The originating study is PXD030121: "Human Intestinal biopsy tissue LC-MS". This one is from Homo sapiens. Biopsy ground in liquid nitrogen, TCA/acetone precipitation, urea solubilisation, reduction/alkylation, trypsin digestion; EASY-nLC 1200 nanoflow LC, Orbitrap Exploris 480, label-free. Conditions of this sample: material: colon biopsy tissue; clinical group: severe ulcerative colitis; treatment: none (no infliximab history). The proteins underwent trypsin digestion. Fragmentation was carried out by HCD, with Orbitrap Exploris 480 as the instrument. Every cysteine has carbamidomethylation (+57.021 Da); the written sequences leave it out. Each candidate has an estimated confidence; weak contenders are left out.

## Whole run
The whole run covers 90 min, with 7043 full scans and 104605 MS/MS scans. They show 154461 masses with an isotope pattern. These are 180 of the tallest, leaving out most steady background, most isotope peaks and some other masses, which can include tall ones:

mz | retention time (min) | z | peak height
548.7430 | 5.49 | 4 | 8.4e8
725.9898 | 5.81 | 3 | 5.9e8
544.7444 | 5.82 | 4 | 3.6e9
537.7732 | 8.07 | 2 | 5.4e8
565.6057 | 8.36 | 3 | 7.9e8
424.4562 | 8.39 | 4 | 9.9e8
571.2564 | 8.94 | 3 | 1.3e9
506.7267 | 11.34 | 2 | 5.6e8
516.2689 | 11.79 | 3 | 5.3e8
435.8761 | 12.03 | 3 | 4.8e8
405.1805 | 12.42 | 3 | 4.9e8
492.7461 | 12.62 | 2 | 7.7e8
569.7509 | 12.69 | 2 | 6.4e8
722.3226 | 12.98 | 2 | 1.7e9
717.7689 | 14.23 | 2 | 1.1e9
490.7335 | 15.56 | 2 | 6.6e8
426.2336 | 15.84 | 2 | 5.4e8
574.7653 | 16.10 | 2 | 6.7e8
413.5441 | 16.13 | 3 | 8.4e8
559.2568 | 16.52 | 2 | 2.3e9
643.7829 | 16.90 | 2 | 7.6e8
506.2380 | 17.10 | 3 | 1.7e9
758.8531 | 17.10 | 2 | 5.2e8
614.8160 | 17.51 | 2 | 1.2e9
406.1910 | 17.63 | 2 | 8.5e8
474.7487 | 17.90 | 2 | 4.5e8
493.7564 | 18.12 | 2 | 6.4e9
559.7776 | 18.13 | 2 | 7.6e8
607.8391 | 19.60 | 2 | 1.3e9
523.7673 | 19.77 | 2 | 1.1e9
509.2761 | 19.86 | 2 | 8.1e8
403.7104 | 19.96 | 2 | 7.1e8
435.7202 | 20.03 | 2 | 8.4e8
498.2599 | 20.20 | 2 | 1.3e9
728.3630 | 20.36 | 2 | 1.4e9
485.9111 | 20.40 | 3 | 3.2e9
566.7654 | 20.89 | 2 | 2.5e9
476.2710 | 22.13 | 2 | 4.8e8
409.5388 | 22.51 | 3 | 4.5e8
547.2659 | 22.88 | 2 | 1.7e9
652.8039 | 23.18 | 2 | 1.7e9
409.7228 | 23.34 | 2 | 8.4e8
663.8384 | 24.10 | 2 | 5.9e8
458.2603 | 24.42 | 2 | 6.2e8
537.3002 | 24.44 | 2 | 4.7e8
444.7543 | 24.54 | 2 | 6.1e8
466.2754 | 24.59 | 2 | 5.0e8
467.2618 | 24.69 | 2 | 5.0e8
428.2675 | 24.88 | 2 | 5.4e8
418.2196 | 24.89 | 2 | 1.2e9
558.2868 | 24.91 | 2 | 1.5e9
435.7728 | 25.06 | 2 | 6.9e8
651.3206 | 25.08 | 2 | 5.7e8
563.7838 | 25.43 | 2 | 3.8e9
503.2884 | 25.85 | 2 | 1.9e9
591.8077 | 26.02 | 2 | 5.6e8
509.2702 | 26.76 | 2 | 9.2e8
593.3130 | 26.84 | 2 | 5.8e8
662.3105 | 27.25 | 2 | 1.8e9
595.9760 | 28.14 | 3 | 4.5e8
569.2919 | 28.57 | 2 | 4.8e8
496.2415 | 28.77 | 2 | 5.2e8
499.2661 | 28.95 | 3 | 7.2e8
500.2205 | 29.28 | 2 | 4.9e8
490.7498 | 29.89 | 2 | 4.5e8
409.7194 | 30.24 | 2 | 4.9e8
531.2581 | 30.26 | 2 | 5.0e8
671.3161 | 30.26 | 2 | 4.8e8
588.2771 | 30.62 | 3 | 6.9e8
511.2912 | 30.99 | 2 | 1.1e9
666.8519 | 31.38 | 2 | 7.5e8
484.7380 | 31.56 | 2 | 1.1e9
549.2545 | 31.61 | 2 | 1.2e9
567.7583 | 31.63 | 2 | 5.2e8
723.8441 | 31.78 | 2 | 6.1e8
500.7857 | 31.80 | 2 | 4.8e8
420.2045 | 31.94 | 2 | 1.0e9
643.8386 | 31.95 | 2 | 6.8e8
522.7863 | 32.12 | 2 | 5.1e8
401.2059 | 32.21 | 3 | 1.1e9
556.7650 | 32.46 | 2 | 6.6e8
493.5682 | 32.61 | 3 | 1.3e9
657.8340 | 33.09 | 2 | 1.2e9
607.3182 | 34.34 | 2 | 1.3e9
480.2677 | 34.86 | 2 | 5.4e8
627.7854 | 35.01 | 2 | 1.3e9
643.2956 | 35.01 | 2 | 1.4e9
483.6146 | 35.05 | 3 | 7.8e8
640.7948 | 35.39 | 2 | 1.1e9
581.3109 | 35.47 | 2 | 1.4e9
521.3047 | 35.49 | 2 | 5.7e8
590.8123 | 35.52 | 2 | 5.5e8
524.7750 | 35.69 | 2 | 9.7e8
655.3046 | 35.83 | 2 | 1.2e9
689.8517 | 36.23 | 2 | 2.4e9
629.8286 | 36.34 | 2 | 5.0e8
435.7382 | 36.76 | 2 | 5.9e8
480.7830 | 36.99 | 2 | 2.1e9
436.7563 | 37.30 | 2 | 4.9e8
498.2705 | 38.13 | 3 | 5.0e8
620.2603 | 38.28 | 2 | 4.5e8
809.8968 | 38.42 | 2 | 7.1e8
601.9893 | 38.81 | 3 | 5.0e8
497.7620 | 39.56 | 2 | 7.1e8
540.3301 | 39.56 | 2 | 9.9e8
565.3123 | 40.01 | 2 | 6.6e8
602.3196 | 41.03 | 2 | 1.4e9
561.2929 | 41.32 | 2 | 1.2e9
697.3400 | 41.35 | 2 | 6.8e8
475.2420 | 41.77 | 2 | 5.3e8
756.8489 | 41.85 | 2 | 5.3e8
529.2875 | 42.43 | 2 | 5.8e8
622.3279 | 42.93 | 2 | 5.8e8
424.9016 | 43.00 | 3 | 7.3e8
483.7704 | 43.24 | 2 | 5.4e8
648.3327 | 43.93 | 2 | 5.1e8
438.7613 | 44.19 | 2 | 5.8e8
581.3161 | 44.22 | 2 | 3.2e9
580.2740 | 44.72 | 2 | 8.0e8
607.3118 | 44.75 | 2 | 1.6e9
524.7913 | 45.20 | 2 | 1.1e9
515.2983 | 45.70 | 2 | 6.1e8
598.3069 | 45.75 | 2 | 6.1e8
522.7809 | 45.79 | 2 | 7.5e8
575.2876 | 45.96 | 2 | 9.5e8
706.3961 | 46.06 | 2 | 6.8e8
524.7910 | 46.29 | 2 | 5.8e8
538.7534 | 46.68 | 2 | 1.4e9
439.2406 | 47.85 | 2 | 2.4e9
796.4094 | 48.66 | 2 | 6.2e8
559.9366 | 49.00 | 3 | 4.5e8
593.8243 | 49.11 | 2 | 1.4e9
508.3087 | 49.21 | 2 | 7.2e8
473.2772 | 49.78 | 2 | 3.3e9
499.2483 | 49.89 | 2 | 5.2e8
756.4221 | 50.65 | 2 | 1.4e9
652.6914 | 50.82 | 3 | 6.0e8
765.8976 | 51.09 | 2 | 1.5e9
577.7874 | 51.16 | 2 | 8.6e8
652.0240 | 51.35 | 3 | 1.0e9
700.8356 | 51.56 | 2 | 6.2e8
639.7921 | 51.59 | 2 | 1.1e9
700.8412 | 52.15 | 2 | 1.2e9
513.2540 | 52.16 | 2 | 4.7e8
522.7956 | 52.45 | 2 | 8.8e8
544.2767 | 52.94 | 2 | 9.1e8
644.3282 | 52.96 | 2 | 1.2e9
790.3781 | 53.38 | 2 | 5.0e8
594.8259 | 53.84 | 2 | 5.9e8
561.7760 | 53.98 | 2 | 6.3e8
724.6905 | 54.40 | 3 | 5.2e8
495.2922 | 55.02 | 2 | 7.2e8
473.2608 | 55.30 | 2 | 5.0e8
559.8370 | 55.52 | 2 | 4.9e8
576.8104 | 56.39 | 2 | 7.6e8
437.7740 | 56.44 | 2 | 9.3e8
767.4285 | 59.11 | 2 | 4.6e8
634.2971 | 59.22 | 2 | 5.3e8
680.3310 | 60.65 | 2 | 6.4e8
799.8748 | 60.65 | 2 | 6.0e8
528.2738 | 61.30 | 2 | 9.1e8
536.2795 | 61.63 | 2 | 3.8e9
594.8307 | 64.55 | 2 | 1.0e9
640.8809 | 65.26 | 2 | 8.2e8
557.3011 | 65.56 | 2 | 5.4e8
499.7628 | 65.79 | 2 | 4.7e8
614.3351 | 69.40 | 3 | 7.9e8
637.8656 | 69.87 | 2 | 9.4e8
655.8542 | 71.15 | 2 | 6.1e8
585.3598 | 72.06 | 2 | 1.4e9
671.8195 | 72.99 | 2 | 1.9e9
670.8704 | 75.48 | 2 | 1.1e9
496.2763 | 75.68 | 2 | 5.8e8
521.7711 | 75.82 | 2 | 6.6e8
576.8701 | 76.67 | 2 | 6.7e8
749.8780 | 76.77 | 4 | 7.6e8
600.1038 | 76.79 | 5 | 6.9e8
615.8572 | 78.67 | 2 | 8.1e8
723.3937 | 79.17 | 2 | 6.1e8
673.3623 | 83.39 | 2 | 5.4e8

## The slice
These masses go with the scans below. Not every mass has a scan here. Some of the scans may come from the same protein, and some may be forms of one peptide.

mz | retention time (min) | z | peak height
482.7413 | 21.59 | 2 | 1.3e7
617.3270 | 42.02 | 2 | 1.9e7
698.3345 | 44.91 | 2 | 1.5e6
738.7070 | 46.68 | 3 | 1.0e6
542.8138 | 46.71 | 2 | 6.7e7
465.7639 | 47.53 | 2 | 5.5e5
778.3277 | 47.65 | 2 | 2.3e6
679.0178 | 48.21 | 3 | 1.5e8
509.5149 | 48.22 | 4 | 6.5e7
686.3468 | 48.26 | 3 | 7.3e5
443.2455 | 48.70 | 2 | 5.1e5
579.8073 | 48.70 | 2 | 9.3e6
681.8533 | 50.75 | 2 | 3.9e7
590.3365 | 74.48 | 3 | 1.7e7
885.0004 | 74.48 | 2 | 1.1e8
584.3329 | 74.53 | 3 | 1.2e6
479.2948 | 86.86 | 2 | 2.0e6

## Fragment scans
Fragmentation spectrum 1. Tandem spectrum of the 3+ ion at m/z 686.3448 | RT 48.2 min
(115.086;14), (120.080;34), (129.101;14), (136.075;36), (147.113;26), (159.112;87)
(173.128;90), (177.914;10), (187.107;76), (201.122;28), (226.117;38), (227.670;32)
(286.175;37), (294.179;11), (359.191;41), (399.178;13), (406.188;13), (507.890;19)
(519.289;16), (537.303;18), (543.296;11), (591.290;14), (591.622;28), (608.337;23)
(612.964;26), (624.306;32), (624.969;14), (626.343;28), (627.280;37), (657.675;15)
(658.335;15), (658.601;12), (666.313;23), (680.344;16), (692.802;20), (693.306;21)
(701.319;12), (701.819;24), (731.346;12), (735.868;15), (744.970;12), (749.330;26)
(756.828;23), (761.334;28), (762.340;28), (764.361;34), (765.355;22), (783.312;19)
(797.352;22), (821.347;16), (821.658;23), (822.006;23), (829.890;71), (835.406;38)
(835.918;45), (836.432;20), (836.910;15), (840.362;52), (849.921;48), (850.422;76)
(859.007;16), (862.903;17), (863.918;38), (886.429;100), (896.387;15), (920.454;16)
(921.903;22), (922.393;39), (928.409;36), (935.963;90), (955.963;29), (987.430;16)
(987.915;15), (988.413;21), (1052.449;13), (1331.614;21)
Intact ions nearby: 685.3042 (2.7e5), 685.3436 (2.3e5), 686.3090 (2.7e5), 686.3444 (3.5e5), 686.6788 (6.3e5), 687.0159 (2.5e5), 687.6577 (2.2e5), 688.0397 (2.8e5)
Identified fragments:
* 129.101 = y1-H2O
* 147.113 = y1
* 159.112 = a2
* 187.107 = b2
* 286.175 = b3
* 359.191 = y3
* 591.290 = y16+++
* 591.622 = y16+++ M+1
* 680.344 = precursor-H2O+++
* 735.868 = b14++
* 764.361 = y14++
* 829.890 = y15++
* 849.921 = b16++
* 850.422 = b16++ M+1
* 886.429 = y16++
* 935.963 = y17++
* 955.963 = b18++
Match: SVVLMSHLGRPDGVPMPDK with a sodium ion in place of a proton (+21.982 Da) (unlocalised) 40% / something unlisted 60%
Protein: Phosphoglycerate kinase 1 (PGK1, P00558), if the peptide is right

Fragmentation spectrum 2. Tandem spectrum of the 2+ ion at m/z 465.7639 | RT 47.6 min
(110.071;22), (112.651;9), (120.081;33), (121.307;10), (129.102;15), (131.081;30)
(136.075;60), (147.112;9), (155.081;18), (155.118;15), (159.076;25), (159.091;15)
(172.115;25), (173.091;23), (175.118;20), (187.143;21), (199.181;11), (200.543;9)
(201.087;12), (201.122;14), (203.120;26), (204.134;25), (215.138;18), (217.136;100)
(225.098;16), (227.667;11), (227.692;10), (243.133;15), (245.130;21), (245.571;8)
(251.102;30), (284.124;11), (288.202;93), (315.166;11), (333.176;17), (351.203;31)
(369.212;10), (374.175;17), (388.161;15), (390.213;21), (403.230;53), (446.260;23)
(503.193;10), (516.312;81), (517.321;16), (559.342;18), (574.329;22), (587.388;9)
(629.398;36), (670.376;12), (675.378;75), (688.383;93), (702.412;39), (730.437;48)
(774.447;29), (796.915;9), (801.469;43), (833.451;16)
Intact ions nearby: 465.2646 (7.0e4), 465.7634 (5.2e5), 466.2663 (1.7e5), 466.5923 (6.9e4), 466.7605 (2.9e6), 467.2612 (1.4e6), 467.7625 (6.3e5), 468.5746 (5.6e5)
Identified fragments:
* 173.091 = a2
* 175.118 = y1
* 201.087 = b2
* 284.124 = b3-H2O
* 288.202 = y2
* 403.230 = y3
* 516.312 = y4
* 629.398 = y5
* 730.437 = y6
* 801.469 = y7
Match: EATLLDLR 99%
Protein: Trafficking protein particle complex subunit 10 (TRAPPC10, P48553)

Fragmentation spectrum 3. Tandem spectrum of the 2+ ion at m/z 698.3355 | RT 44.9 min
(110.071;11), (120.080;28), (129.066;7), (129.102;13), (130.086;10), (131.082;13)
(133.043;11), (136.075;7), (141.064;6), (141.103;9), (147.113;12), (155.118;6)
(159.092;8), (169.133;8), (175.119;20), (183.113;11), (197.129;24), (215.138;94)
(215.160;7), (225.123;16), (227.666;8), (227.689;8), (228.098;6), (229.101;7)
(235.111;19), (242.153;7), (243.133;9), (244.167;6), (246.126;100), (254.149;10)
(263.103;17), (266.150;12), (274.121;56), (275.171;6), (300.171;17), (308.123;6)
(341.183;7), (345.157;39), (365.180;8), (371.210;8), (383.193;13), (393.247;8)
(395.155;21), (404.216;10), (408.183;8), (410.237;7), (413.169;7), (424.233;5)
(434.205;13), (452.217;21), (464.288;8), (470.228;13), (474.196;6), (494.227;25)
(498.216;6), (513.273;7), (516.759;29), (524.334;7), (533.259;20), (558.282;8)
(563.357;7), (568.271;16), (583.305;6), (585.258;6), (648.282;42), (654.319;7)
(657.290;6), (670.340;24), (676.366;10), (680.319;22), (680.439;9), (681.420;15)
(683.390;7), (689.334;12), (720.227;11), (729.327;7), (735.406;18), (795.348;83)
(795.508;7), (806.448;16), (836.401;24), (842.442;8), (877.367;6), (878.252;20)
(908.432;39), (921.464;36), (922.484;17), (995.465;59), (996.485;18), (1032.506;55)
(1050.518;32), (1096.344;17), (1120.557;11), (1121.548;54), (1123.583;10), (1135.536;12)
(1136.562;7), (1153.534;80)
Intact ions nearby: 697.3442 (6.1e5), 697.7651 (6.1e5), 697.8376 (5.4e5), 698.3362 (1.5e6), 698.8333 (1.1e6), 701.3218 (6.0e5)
Identified fragments:
* 120.080 = imm. F
* 129.102 = y1-H2O
* 130.086 = y1-NH3
* 147.113 = y1
* 215.138 = a2
* 225.123 = b2-H2O
* 243.133 = b2
* 275.171 = y3
* 383.193 = b4-H2O
* 404.216 = y4
* 470.228 = b5-H2O
* 533.259 = y5
* 568.271 = y11-H2O++
* 583.305 = b6-H2O
* 648.282 = y6
* 689.334 = precursor-H2O++
* 795.348 = y7
* 908.432 = y8
* 995.465 = y9
* 1135.536 = y11-H2O
* 1153.534 = y11
Match: EIGTSLFDEEGAK 99%
Protein: Phosphoglycerate kinase 1 (PGK1, P00558)

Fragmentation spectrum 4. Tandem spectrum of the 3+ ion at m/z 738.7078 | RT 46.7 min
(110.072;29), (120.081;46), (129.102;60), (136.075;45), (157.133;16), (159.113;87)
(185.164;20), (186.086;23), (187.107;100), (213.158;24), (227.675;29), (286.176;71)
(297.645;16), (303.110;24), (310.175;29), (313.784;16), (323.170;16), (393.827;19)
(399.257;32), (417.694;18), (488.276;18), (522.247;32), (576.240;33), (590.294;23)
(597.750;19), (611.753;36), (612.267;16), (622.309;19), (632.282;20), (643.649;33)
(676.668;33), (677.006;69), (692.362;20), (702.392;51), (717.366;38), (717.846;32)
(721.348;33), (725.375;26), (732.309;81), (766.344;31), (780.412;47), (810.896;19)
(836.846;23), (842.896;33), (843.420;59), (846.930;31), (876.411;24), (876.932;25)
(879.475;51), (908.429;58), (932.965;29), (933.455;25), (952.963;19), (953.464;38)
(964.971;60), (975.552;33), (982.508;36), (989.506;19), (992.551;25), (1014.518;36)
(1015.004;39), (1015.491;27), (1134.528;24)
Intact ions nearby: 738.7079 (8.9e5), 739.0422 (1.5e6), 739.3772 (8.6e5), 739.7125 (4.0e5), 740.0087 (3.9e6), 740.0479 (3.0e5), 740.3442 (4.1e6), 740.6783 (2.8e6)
Identified fragments:
* 110.072 = imm. H
* 136.075 = imm. Y
* 159.113 = a2
* 187.107 = b2
* 286.176 = b3
* 310.175 = y2
* 399.257 = b4
* 522.247 = y4
* 643.649 = y17+++
* 676.668 = y18+++
* 677.006 = y18+++ M+1
* 766.344 = y6
* 842.896 = y15++
* 846.930 = b16++
* 908.429 = y16++
* 932.965 = y17-CH4SO++
* 952.963 = b18++
* 953.464 = b18++ M+1
* 964.971 = y17++
* 982.508 = y18-CH4SO++
* 1014.518 = y18++
* 1134.528 = y10
Match: SVVLMSHLGRPDGVPM(ox)PDKY 65% / SVVLMSHLGRPDGVP(ox)MPDKY 25%
Protein: Phosphoglycerate kinase 1 (PGK1, P00558)

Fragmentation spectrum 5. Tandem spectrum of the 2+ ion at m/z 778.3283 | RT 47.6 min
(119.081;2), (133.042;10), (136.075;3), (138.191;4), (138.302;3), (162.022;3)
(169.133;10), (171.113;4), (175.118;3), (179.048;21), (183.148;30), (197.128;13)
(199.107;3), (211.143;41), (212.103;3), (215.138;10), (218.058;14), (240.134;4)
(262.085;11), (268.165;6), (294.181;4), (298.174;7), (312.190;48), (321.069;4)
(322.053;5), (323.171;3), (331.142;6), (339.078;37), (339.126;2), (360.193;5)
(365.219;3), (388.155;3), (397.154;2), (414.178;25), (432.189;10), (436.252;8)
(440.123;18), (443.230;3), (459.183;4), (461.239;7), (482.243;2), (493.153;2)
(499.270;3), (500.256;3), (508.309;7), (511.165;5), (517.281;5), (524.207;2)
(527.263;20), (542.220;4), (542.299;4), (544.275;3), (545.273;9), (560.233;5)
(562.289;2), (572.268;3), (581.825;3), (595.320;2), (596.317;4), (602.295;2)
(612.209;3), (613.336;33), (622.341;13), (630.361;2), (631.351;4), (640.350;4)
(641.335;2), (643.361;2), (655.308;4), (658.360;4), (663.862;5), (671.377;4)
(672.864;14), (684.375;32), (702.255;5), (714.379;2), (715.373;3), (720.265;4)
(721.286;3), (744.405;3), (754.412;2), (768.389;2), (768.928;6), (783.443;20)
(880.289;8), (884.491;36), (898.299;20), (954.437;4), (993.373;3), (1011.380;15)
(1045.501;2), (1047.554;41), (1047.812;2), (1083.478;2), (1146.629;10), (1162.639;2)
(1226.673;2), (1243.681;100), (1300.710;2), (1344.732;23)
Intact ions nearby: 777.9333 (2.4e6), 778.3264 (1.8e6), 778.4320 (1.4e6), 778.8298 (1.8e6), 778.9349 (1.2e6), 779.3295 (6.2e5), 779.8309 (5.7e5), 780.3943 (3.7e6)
Identified fragments:
* 133.042 = imm. C(cam)
* 179.048 = y1
* 218.058 = b2
* 321.069 = y2-H2O
* 331.142 = b3
* 339.078 = y2
* 414.178 = b4-H2O
* 432.189 = b4
* 440.123 = y3
* 493.153 = y4-H2O
* 511.165 = y4
* 517.281 = a5
* 527.263 = b5-H2O
* 545.273 = b5
* 612.209 = y5
* 630.361 = a6
* 640.350 = b6-H2O
* 658.360 = b6
* 715.373 = b7
* 880.289 = y9-H2O
* 898.299 = y9
* 993.373 = y10-H2O
* 1011.380 = y10
* 1045.501 = b11
Match: GCITIIGGGDTATCC 99%
Protein: Phosphoglycerate kinase 1 (PGK1, P00558)

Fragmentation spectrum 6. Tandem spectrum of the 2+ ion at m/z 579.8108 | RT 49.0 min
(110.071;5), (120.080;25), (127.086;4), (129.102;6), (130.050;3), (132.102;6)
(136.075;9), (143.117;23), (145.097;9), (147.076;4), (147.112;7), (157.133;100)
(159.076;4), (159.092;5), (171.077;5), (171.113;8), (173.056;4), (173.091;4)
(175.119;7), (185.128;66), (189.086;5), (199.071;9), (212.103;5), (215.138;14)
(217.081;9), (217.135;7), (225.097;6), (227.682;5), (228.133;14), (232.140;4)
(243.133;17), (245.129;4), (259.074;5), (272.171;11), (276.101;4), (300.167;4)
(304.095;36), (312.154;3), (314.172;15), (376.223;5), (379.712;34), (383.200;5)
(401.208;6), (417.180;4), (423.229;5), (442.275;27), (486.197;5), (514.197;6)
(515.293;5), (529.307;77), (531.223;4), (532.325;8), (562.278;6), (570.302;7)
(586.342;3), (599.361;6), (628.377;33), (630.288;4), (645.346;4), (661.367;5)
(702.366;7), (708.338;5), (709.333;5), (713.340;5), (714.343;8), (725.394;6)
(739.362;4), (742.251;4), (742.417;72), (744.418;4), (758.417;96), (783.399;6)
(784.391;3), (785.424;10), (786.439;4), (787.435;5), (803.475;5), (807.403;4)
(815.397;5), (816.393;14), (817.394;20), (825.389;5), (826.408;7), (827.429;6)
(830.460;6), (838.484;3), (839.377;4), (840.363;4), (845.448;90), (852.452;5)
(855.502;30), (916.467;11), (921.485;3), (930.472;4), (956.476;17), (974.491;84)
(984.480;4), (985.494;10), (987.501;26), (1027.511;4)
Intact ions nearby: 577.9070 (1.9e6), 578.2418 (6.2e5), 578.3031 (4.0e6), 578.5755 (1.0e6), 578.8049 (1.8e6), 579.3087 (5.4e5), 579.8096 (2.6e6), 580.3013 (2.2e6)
Identified fragments:
* 120.080 = imm. F
* 132.102 = y1
* 157.133 = a2
* 185.128 = b2
* 189.086 = ES-CO internal
* 199.071 = ES-H2O internal
* 215.138 = LE-CO internal
* 217.081 = ES internal
* 217.135 = PF-CO internal
* 243.133 = LE internal
* 245.129 = PF internal
* 314.172 = b3
* 376.223 = y3
* 379.712 = y6++
* 383.200 = PER internal
* 401.208 = b4
* 423.229 = y7++
* 515.293 = y4-NH3
* 532.325 = y4
* 661.367 = y5
* 758.417 = y6
* 783.399 = b7
* 827.429 = y7-H2O
* 845.448 = y7
* 956.476 = y8-H2O
* 974.491 = y8
* 1027.511 = b9
Match: ALESPERPFL 99%
Protein: Phosphoglycerate kinase 1 (PGK1, P00558)

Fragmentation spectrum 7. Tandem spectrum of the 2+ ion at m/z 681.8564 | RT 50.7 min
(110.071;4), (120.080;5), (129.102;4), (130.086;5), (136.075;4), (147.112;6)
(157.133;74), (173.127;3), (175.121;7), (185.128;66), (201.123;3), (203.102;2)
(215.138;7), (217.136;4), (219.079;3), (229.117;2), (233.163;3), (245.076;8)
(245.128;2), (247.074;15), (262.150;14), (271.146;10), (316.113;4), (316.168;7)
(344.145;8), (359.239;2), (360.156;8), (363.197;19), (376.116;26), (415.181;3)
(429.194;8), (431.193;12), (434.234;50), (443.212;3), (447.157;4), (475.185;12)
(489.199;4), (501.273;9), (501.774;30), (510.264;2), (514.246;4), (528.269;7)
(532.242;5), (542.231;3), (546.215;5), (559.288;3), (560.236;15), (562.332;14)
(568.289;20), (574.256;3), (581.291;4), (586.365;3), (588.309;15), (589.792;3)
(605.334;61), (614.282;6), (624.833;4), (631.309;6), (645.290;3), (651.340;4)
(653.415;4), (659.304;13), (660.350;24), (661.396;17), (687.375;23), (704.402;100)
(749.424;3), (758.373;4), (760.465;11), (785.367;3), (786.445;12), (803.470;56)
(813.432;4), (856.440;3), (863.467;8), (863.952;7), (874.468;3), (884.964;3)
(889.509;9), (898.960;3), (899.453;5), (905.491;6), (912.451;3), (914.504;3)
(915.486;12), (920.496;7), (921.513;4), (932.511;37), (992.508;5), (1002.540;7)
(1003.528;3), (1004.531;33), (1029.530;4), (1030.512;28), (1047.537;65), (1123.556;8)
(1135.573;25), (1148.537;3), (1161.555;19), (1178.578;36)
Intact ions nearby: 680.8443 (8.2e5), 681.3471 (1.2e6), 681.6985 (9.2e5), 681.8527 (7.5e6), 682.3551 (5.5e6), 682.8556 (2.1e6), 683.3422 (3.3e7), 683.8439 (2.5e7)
Identified fragments:
* 157.133 = a2
* 175.121 = y1
* 185.128 = b2
* 201.123 = EV-CO internal
* 219.079 = MD-CO internal
* 229.117 = EV internal
* 245.076 = DE internal
* 247.074 = MD internal
* 262.150 = y2
* 316.168 = b3
* 344.145 = DEV internal
* 360.156 = LMD internal
* 363.197 = y3
* 376.116 = MDE internal
* 431.193 = b4
* 434.234 = y4
* 443.212 = DEVV internal
* 475.185 = MDEV internal
* 489.199 = LMDE internal
* 532.242 = a5
* 542.231 = b5-H2O
* 560.236 = b5
* 588.309 = y5-NH3
* 589.792 = y10++
* 605.334 = y5
* 631.309 = a6
* 659.304 = b6
* 687.375 = y6-NH3
* 704.402 = y6
* 758.373 = b7
* 786.445 = y7-NH3
* 803.470 = y7
* 912.451 = b8-NH3
* 914.504 = y8-H2O
* 915.486 = y8-NH3
* 932.511 = y8
* 1029.530 = y9-H2O
* 1030.512 = y9-NH3
* 1047.537 = y9
* 1161.555 = y10-NH3
* 1178.578 = y10
Match: ALMDEVVK(carb)ATSR 90%
Protein: Phosphoglycerate kinase 1 (PGK1, P00558)

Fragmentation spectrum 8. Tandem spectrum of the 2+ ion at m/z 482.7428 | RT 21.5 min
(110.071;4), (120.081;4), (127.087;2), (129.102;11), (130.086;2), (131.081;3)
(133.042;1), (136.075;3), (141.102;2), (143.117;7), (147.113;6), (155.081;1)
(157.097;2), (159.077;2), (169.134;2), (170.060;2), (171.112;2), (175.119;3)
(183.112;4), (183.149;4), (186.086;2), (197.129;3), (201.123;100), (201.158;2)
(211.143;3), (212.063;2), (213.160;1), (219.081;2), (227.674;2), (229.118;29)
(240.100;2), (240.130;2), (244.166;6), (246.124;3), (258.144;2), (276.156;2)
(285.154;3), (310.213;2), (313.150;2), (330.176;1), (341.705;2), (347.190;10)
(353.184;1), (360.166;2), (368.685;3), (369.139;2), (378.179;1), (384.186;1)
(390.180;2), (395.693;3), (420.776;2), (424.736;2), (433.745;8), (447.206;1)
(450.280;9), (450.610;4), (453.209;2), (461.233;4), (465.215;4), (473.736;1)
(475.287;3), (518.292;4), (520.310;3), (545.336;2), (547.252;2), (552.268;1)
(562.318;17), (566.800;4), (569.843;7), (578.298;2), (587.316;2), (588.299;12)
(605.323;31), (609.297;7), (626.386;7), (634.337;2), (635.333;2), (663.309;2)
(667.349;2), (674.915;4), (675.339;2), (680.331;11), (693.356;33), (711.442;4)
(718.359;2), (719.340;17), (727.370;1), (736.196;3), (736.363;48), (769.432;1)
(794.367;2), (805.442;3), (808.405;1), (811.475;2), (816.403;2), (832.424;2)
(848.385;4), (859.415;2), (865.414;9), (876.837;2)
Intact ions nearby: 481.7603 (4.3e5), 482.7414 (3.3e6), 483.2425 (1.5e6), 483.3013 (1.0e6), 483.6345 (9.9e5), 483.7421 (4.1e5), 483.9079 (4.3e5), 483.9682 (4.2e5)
Identified fragments:
* 129.102 = y1-H2O
* 130.086 = y1-NH3
* 147.113 = y1
* 201.123 = a2
* 219.081 = MS internal
* 229.118 = b2
* 258.144 = y2-H2O
* 276.156 = y2
* 330.176 = SK(carb)A internal
* 347.190 = y3
* 368.685 = y6++
* 390.180 = MSK(carb) internal
* 473.736 = precursor-H2O++
* 518.292 = y4
* 587.316 = y5-H2O
* 588.299 = y5-NH3
* 605.323 = y5
* 718.359 = y6-H2O
* 719.340 = y6-NH3
* 736.363 = y6
* 832.424 = y7-NH3
Match: DLMSK(carb)AEK 90%
Protein: Phosphoglycerate kinase 1 (PGK1, P00558)

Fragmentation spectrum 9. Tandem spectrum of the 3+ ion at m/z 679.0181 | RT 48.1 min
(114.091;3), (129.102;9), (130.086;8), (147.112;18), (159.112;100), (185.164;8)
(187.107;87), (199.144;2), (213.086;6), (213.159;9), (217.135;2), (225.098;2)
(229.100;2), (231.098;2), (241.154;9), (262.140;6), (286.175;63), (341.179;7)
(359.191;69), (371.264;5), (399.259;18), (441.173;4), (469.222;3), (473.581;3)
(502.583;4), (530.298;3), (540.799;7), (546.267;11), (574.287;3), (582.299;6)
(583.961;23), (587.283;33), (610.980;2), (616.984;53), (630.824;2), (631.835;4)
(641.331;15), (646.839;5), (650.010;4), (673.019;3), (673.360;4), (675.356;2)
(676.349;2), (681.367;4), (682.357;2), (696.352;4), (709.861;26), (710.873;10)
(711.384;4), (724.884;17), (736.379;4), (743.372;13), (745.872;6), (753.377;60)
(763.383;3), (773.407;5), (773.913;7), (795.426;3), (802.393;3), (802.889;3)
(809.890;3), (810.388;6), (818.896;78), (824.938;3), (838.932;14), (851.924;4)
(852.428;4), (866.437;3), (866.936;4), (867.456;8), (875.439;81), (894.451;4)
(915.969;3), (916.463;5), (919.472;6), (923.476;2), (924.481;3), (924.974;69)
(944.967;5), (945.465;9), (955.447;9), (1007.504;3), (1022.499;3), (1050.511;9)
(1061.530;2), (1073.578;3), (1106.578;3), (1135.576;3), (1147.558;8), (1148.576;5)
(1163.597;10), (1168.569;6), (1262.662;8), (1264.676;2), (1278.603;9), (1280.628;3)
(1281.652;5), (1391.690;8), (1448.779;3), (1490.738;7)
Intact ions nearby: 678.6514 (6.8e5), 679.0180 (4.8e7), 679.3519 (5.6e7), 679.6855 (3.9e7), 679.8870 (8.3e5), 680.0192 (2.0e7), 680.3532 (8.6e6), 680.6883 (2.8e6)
Identified fragments:
* 129.102 = y1-H2O
* 130.086 = y1-NH3
* 147.112 = y1
* 159.112 = a2
* 185.164 = VL-CO internal
* 187.107 = b2
* 199.144 = VV internal
* 213.086 = PD internal
* 213.159 = VL internal
* 225.098 = SH internal
* 229.100 = PM internal
* 262.140 = y2
* 286.175 = b3
* 341.179 = y3-H2O
* 359.191 = y3
* 371.264 = a4
* 399.259 = b4
* 469.222 = y9-H2O++
* 530.298 = b5
* 540.799 = b10++
* 583.961 = y16+++
* 587.283 = y5
* 616.984 = y17+++
* 641.331 = y12++
* 646.839 = b12++
* 650.010 = y18+++
* 673.019 = precursor-H2O+++
* 673.360 = precursor-H2O+++ M+1
* 675.356 = b13++
* 709.861 = y13++
* 724.884 = b14++
* 736.379 = b7-H2O
* 743.372 = y7
* 753.377 = y14++
* 773.407 = b15++
* 773.913 = b15++ M+1
* 809.890 = y15-H2O++
* 810.388 = y15-NH3++
* 818.896 = y15++
* 838.932 = b16++
* 866.437 = y16-H2O++
* 866.936 = y16-H2O++ M+1
* 875.439 = y16++
* 915.969 = y17-H2O++
* 916.463 = y17-NH3++
* 924.974 = y17++
* 944.967 = b18++
* 945.465 = b18++ M+1
* 955.447 = y9
* 1168.569 = y11
* 1281.652 = y12
Match: SVVLMSHLGRPDGVPMPDK 99%
Protein: Phosphoglycerate kinase 1 (PGK1, P00558)

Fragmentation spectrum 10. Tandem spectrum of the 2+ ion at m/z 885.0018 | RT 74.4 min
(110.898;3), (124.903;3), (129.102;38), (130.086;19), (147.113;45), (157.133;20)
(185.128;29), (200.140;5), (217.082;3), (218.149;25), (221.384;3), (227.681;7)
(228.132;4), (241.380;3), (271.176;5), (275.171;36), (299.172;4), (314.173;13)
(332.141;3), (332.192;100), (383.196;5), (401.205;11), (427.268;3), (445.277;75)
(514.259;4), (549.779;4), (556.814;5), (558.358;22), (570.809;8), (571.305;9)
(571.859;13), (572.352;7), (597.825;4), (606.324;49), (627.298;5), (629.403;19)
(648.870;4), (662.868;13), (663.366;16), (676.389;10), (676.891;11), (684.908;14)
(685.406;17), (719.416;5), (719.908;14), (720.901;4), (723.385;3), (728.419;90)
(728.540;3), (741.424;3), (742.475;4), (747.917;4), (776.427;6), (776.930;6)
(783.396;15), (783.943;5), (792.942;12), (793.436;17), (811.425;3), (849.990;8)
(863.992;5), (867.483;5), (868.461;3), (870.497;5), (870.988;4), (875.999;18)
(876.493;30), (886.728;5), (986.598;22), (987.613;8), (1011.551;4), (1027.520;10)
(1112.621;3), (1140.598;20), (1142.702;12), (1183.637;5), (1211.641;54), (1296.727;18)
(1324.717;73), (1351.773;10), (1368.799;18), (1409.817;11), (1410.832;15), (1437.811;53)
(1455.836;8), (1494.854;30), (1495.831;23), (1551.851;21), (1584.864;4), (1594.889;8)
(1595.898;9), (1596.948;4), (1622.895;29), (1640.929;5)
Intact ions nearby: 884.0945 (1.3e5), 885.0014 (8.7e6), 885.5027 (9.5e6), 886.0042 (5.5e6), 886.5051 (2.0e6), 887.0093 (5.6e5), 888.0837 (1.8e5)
Compared with scan 6, this peptide measures about 610.38 Da heavier. The peaks in common include that scan's b2, b3, b4, b7 and b9. Shifted by that mass, divided by the ion's charge: scan 6's y1 to 742.475 (y8 here), y3 to 986.598 (y10 here), y4 to 1142.702 (y11 here), y6 to 1368.799 (y13 here), y6++ to 684.908 (y13++ here).
Identified fragments:
* 129.102 = y1-H2O
* 130.086 = y1-NH3
* 147.113 = y1
* 157.133 = a2
* 185.128 = b2
* 200.140 = y2-H2O
* 217.082 = ES internal
* 218.149 = y2
* 228.132 = LGG internal
* 275.171 = y3
* 299.172 = LGGA internal
* 314.173 = b3
* 332.192 = y4
* 383.196 = b4-H2O
* 401.205 = b4
* 445.277 = y5
* 514.259 = b9++
* 558.358 = y6
* 570.809 = b10++
* 571.305 = b10++ M+1
* 571.859 = y11++
* 606.324 = b11++
* 627.298 = b6
* 629.403 = y7
* 662.868 = b12++
* 663.366 = b12++ M+1
* 676.389 = y13-NH3++
* 676.891 = y13-NH3++ M+1
* 684.908 = y13++
* 685.406 = y13++ M+1
* 719.416 = b13++
* 719.908 = y14-NH3++
* 728.419 = y14++
* 742.475 = y8
* 747.917 = b14++
* 776.427 = b15++
* 776.930 = b15++ M+1
* 783.396 = b7
* 783.943 = y15-H2O++
* 792.942 = y15++
* 875.999 = precursor-H2O++
* 876.493 = precursor-NH3++
* 986.598 = y10
* 1027.520 = b9
* 1140.598 = b10
* 1142.702 = y11
* 1211.641 = b11
* 1296.727 = a12
* 1324.717 = b12
* 1351.773 = y13-NH3
* 1368.799 = y13
* 1409.817 = a13
* 1410.832 = a13 M+1
* 1437.811 = b13
* 1455.836 = y14
* 1494.854 = b14
* 1551.851 = b15
* 1584.864 = y15
* 1594.889 = a16
* 1595.898 = a16 M+1
* 1622.895 = b16
Match: ALESPERPFLAILGGAK 99%
Protein: Phosphoglycerate kinase 1 (PGK1, P00558)

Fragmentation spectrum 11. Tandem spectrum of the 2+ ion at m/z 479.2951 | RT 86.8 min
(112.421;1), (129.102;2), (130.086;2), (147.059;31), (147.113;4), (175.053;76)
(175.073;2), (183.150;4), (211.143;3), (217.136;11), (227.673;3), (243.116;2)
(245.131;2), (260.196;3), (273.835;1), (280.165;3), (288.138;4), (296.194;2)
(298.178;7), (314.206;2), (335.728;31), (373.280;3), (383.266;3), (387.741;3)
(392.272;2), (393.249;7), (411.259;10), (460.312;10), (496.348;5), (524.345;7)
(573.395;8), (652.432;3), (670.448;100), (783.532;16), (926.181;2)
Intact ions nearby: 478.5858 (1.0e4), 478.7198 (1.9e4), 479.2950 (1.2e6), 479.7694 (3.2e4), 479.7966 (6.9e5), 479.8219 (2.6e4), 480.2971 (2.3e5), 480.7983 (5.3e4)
Identified fragments:
* 129.102 = y1-H2O
* 130.086 = y1-NH3
* 147.113 = y1
* 260.196 = y2
* 373.280 = y3
* 460.312 = y4
* 573.395 = y5
Match: RNNISILK 90%
Protein: Metastasis-associated in colon cancer protein 1 (MACC1, Q6ZN28)

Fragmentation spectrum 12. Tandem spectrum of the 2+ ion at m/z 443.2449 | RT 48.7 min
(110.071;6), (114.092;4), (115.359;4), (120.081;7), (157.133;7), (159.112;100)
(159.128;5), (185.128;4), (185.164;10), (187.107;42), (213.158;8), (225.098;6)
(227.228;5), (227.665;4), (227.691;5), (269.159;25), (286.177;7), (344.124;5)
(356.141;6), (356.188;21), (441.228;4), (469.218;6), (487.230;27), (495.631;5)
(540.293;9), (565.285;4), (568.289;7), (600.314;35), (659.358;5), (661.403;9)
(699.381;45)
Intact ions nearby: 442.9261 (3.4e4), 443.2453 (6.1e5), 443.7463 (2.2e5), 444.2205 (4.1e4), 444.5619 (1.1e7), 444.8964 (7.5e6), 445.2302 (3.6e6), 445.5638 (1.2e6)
Identified fragments:
* 110.071 = imm. H
* 114.092 = y1-H2O
* 159.112 = a2
* 185.164 = VL-CO internal
* 187.107 = b2
* 213.158 = VL internal
* 225.098 = SH internal
* 269.159 = y2
* 286.177 = b3
* 356.188 = y3
* 469.218 = y4-H2O
* 487.230 = y4
* 600.314 = y5
* 699.381 = y6
Match: SVVLMSHL 99%
Protein: Phosphoglycerate kinase 1 (PGK1, P00558)

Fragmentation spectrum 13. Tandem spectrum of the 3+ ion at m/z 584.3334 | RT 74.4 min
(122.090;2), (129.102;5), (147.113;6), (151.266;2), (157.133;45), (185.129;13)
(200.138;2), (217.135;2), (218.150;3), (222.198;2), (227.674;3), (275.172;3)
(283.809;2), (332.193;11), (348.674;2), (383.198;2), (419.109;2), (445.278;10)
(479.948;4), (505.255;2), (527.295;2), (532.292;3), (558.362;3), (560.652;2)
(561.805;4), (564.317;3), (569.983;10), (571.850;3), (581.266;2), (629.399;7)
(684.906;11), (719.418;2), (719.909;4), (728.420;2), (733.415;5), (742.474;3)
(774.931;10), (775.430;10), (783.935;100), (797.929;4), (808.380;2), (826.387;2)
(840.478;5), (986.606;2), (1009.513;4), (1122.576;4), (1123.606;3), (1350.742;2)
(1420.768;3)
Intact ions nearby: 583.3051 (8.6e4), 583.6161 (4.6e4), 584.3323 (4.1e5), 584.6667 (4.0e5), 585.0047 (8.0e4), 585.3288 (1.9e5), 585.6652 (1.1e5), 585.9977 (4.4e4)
Identified fragments:
* 129.102 = y1-H2O
* 147.113 = y1
* 157.133 = a2
* 185.129 = b2
* 200.138 = y2-H2O
* 218.150 = y2
* 275.172 = y3
* 332.193 = y4
* 383.198 = b4
* 445.278 = y5
* 505.255 = b9++
* 558.362 = y6
* 560.652 = y16+++
* 561.805 = b10++
* 571.850 = y11++
* 629.399 = y7
* 684.906 = y13++
* 719.418 = y14-H2O++
* 719.909 = y14-NH3++
* 728.420 = y14++
* 742.474 = y8
* 774.931 = y15-H2O++
* 775.430 = y15-NH3++
* 783.935 = y15++
* 840.478 = y16++
* 986.606 = y10
* 1009.513 = b9
Match: ALE(-h2o)SPERPFLAILGGAK 45% / ALES(-h2o)PERPFLAILGGAK 45%
Protein: Phosphoglycerate kinase 1 (PGK1, P00558)

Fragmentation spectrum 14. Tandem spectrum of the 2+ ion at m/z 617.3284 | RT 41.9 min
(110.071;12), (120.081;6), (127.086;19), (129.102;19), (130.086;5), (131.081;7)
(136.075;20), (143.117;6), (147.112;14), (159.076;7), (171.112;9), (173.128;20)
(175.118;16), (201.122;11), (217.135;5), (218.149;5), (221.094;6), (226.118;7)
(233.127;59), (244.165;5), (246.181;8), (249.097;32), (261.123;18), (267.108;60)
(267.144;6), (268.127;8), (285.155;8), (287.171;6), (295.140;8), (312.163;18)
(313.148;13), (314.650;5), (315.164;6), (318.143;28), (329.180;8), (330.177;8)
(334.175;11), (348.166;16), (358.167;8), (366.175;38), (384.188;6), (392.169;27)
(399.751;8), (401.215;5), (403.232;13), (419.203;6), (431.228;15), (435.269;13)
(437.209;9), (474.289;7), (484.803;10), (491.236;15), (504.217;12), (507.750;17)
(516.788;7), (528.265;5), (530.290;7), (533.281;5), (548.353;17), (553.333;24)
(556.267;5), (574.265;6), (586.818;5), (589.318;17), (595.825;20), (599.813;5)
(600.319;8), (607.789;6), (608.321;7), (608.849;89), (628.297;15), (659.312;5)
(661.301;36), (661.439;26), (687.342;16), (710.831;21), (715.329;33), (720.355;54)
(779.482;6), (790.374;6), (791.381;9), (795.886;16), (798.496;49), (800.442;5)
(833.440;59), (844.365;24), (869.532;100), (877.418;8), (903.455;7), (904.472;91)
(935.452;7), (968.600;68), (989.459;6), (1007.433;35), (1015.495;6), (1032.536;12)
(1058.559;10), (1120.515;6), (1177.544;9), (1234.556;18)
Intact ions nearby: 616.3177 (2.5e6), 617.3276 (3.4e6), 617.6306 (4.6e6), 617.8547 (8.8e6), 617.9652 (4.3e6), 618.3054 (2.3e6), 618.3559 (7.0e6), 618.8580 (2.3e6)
Identified fragments:
* 129.102 = y1-H2O
* 130.086 = y1-NH3
* 131.081 = a2
* 147.112 = y1
* 159.076 = b2
* 246.181 = y2
* 312.163 = b3-H2O
* 313.148 = b3-NH3
* 330.177 = b3
* 384.188 = b4-NH3
* 401.215 = b4
* 474.289 = y4
* 589.318 = y5
* 608.321 = precursor-H2O++
* 720.355 = y6
* 833.440 = y7
* 904.472 = y8
* 1058.559 = y9-NH3
Match: GTK(carb)ALMDEVVK 90%
Protein: Phosphoglycerate kinase 1 (PGK1, P00558)

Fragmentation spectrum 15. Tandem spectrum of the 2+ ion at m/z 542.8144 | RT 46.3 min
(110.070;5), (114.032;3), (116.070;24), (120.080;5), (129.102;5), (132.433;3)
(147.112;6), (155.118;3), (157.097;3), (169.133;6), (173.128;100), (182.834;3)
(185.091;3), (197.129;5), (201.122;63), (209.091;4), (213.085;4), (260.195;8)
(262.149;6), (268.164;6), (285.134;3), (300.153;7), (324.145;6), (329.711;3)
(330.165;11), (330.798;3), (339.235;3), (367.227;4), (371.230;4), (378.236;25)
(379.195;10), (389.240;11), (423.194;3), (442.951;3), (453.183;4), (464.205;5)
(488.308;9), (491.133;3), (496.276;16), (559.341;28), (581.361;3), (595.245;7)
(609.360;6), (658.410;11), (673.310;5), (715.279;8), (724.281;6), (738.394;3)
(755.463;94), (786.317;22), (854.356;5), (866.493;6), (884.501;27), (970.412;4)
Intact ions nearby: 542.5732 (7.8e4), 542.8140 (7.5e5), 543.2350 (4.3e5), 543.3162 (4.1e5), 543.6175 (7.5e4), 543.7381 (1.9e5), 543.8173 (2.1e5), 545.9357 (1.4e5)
Identified fragments:
* 129.102 = y1-H2O
* 147.112 = y1
* 169.133 = PV-CO internal
* 173.128 = a2
* 197.129 = PV internal
* 201.122 = b2
* 260.195 = y2
* 268.164 = PVA internal
* 300.153 = AVE internal
* 329.711 = y6++
* 330.165 = b3
* 371.230 = y3-H2O
* 378.236 = y7++
* 389.240 = y3
* 488.308 = y4
* 496.276 = PVAVE internal
* 559.341 = y5
* 609.360 = PVAVEL internal
* 658.410 = y6
* 755.463 = y7
* 866.493 = y8-H2O
* 884.501 = y8
Match: SLEPVAVELK 99%
Protein: Phosphoglycerate kinase 1 (PGK1, P00558)

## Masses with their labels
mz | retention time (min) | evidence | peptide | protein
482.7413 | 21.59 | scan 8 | DLMSK(carb)AEK | PGK1
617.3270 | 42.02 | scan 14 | GTK(carb)ALMDEVVK | PGK1
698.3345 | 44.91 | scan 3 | EIGTSLFDEEGAK | PGK1
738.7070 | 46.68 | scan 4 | SVVLMSHLGRPDGVPM(ox)PDKY (site uncertain) | PGK1
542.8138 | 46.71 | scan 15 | SLEPVAVELK | PGK1
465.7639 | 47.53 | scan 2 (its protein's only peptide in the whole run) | EATLLDLR | TRAPPC10 (rests on one peptide)
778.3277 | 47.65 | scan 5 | GCITIIGGGDTATCC | PGK1
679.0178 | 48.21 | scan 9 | SVVLMSHLGRPDGVPMPDK | PGK1
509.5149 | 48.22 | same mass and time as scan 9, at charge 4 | SVVLMSHLGRPDGVPMPDK | PGK1
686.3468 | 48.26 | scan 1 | SVVLMSHLGRPDGVPMPDK with a sodium ion in place of a proton (+21.982 Da); the site is not settled (only a guess) | PGK1, if the peptide is right
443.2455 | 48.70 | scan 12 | SVVLMSHL | PGK1
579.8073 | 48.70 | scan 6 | ALESPERPFL | PGK1
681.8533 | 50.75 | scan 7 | ALMDEVVK(carb)ATSR | PGK1
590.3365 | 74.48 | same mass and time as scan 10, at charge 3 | ALESPERPFLAILGGAK | PGK1
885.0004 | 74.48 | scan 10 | ALESPERPFLAILGGAK | PGK1
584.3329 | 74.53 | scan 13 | ALE(-h2o)SPERPFLAILGGAK (site uncertain) | PGK1
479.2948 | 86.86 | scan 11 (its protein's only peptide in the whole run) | RNNISILK | MACC1 (rests on one peptide)

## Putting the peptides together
- Scans 3, 4, 5, 6, 7, 8, 9, 10, 12, 13, 14 and 15: 11 peptides of Phosphoglycerate kinase 1 (PGK1, P00558). These scans cover residues 57-86, 200-216, 252-264, 268-275 and 351-380 of its 417 residues. Scan 1 may belong here too.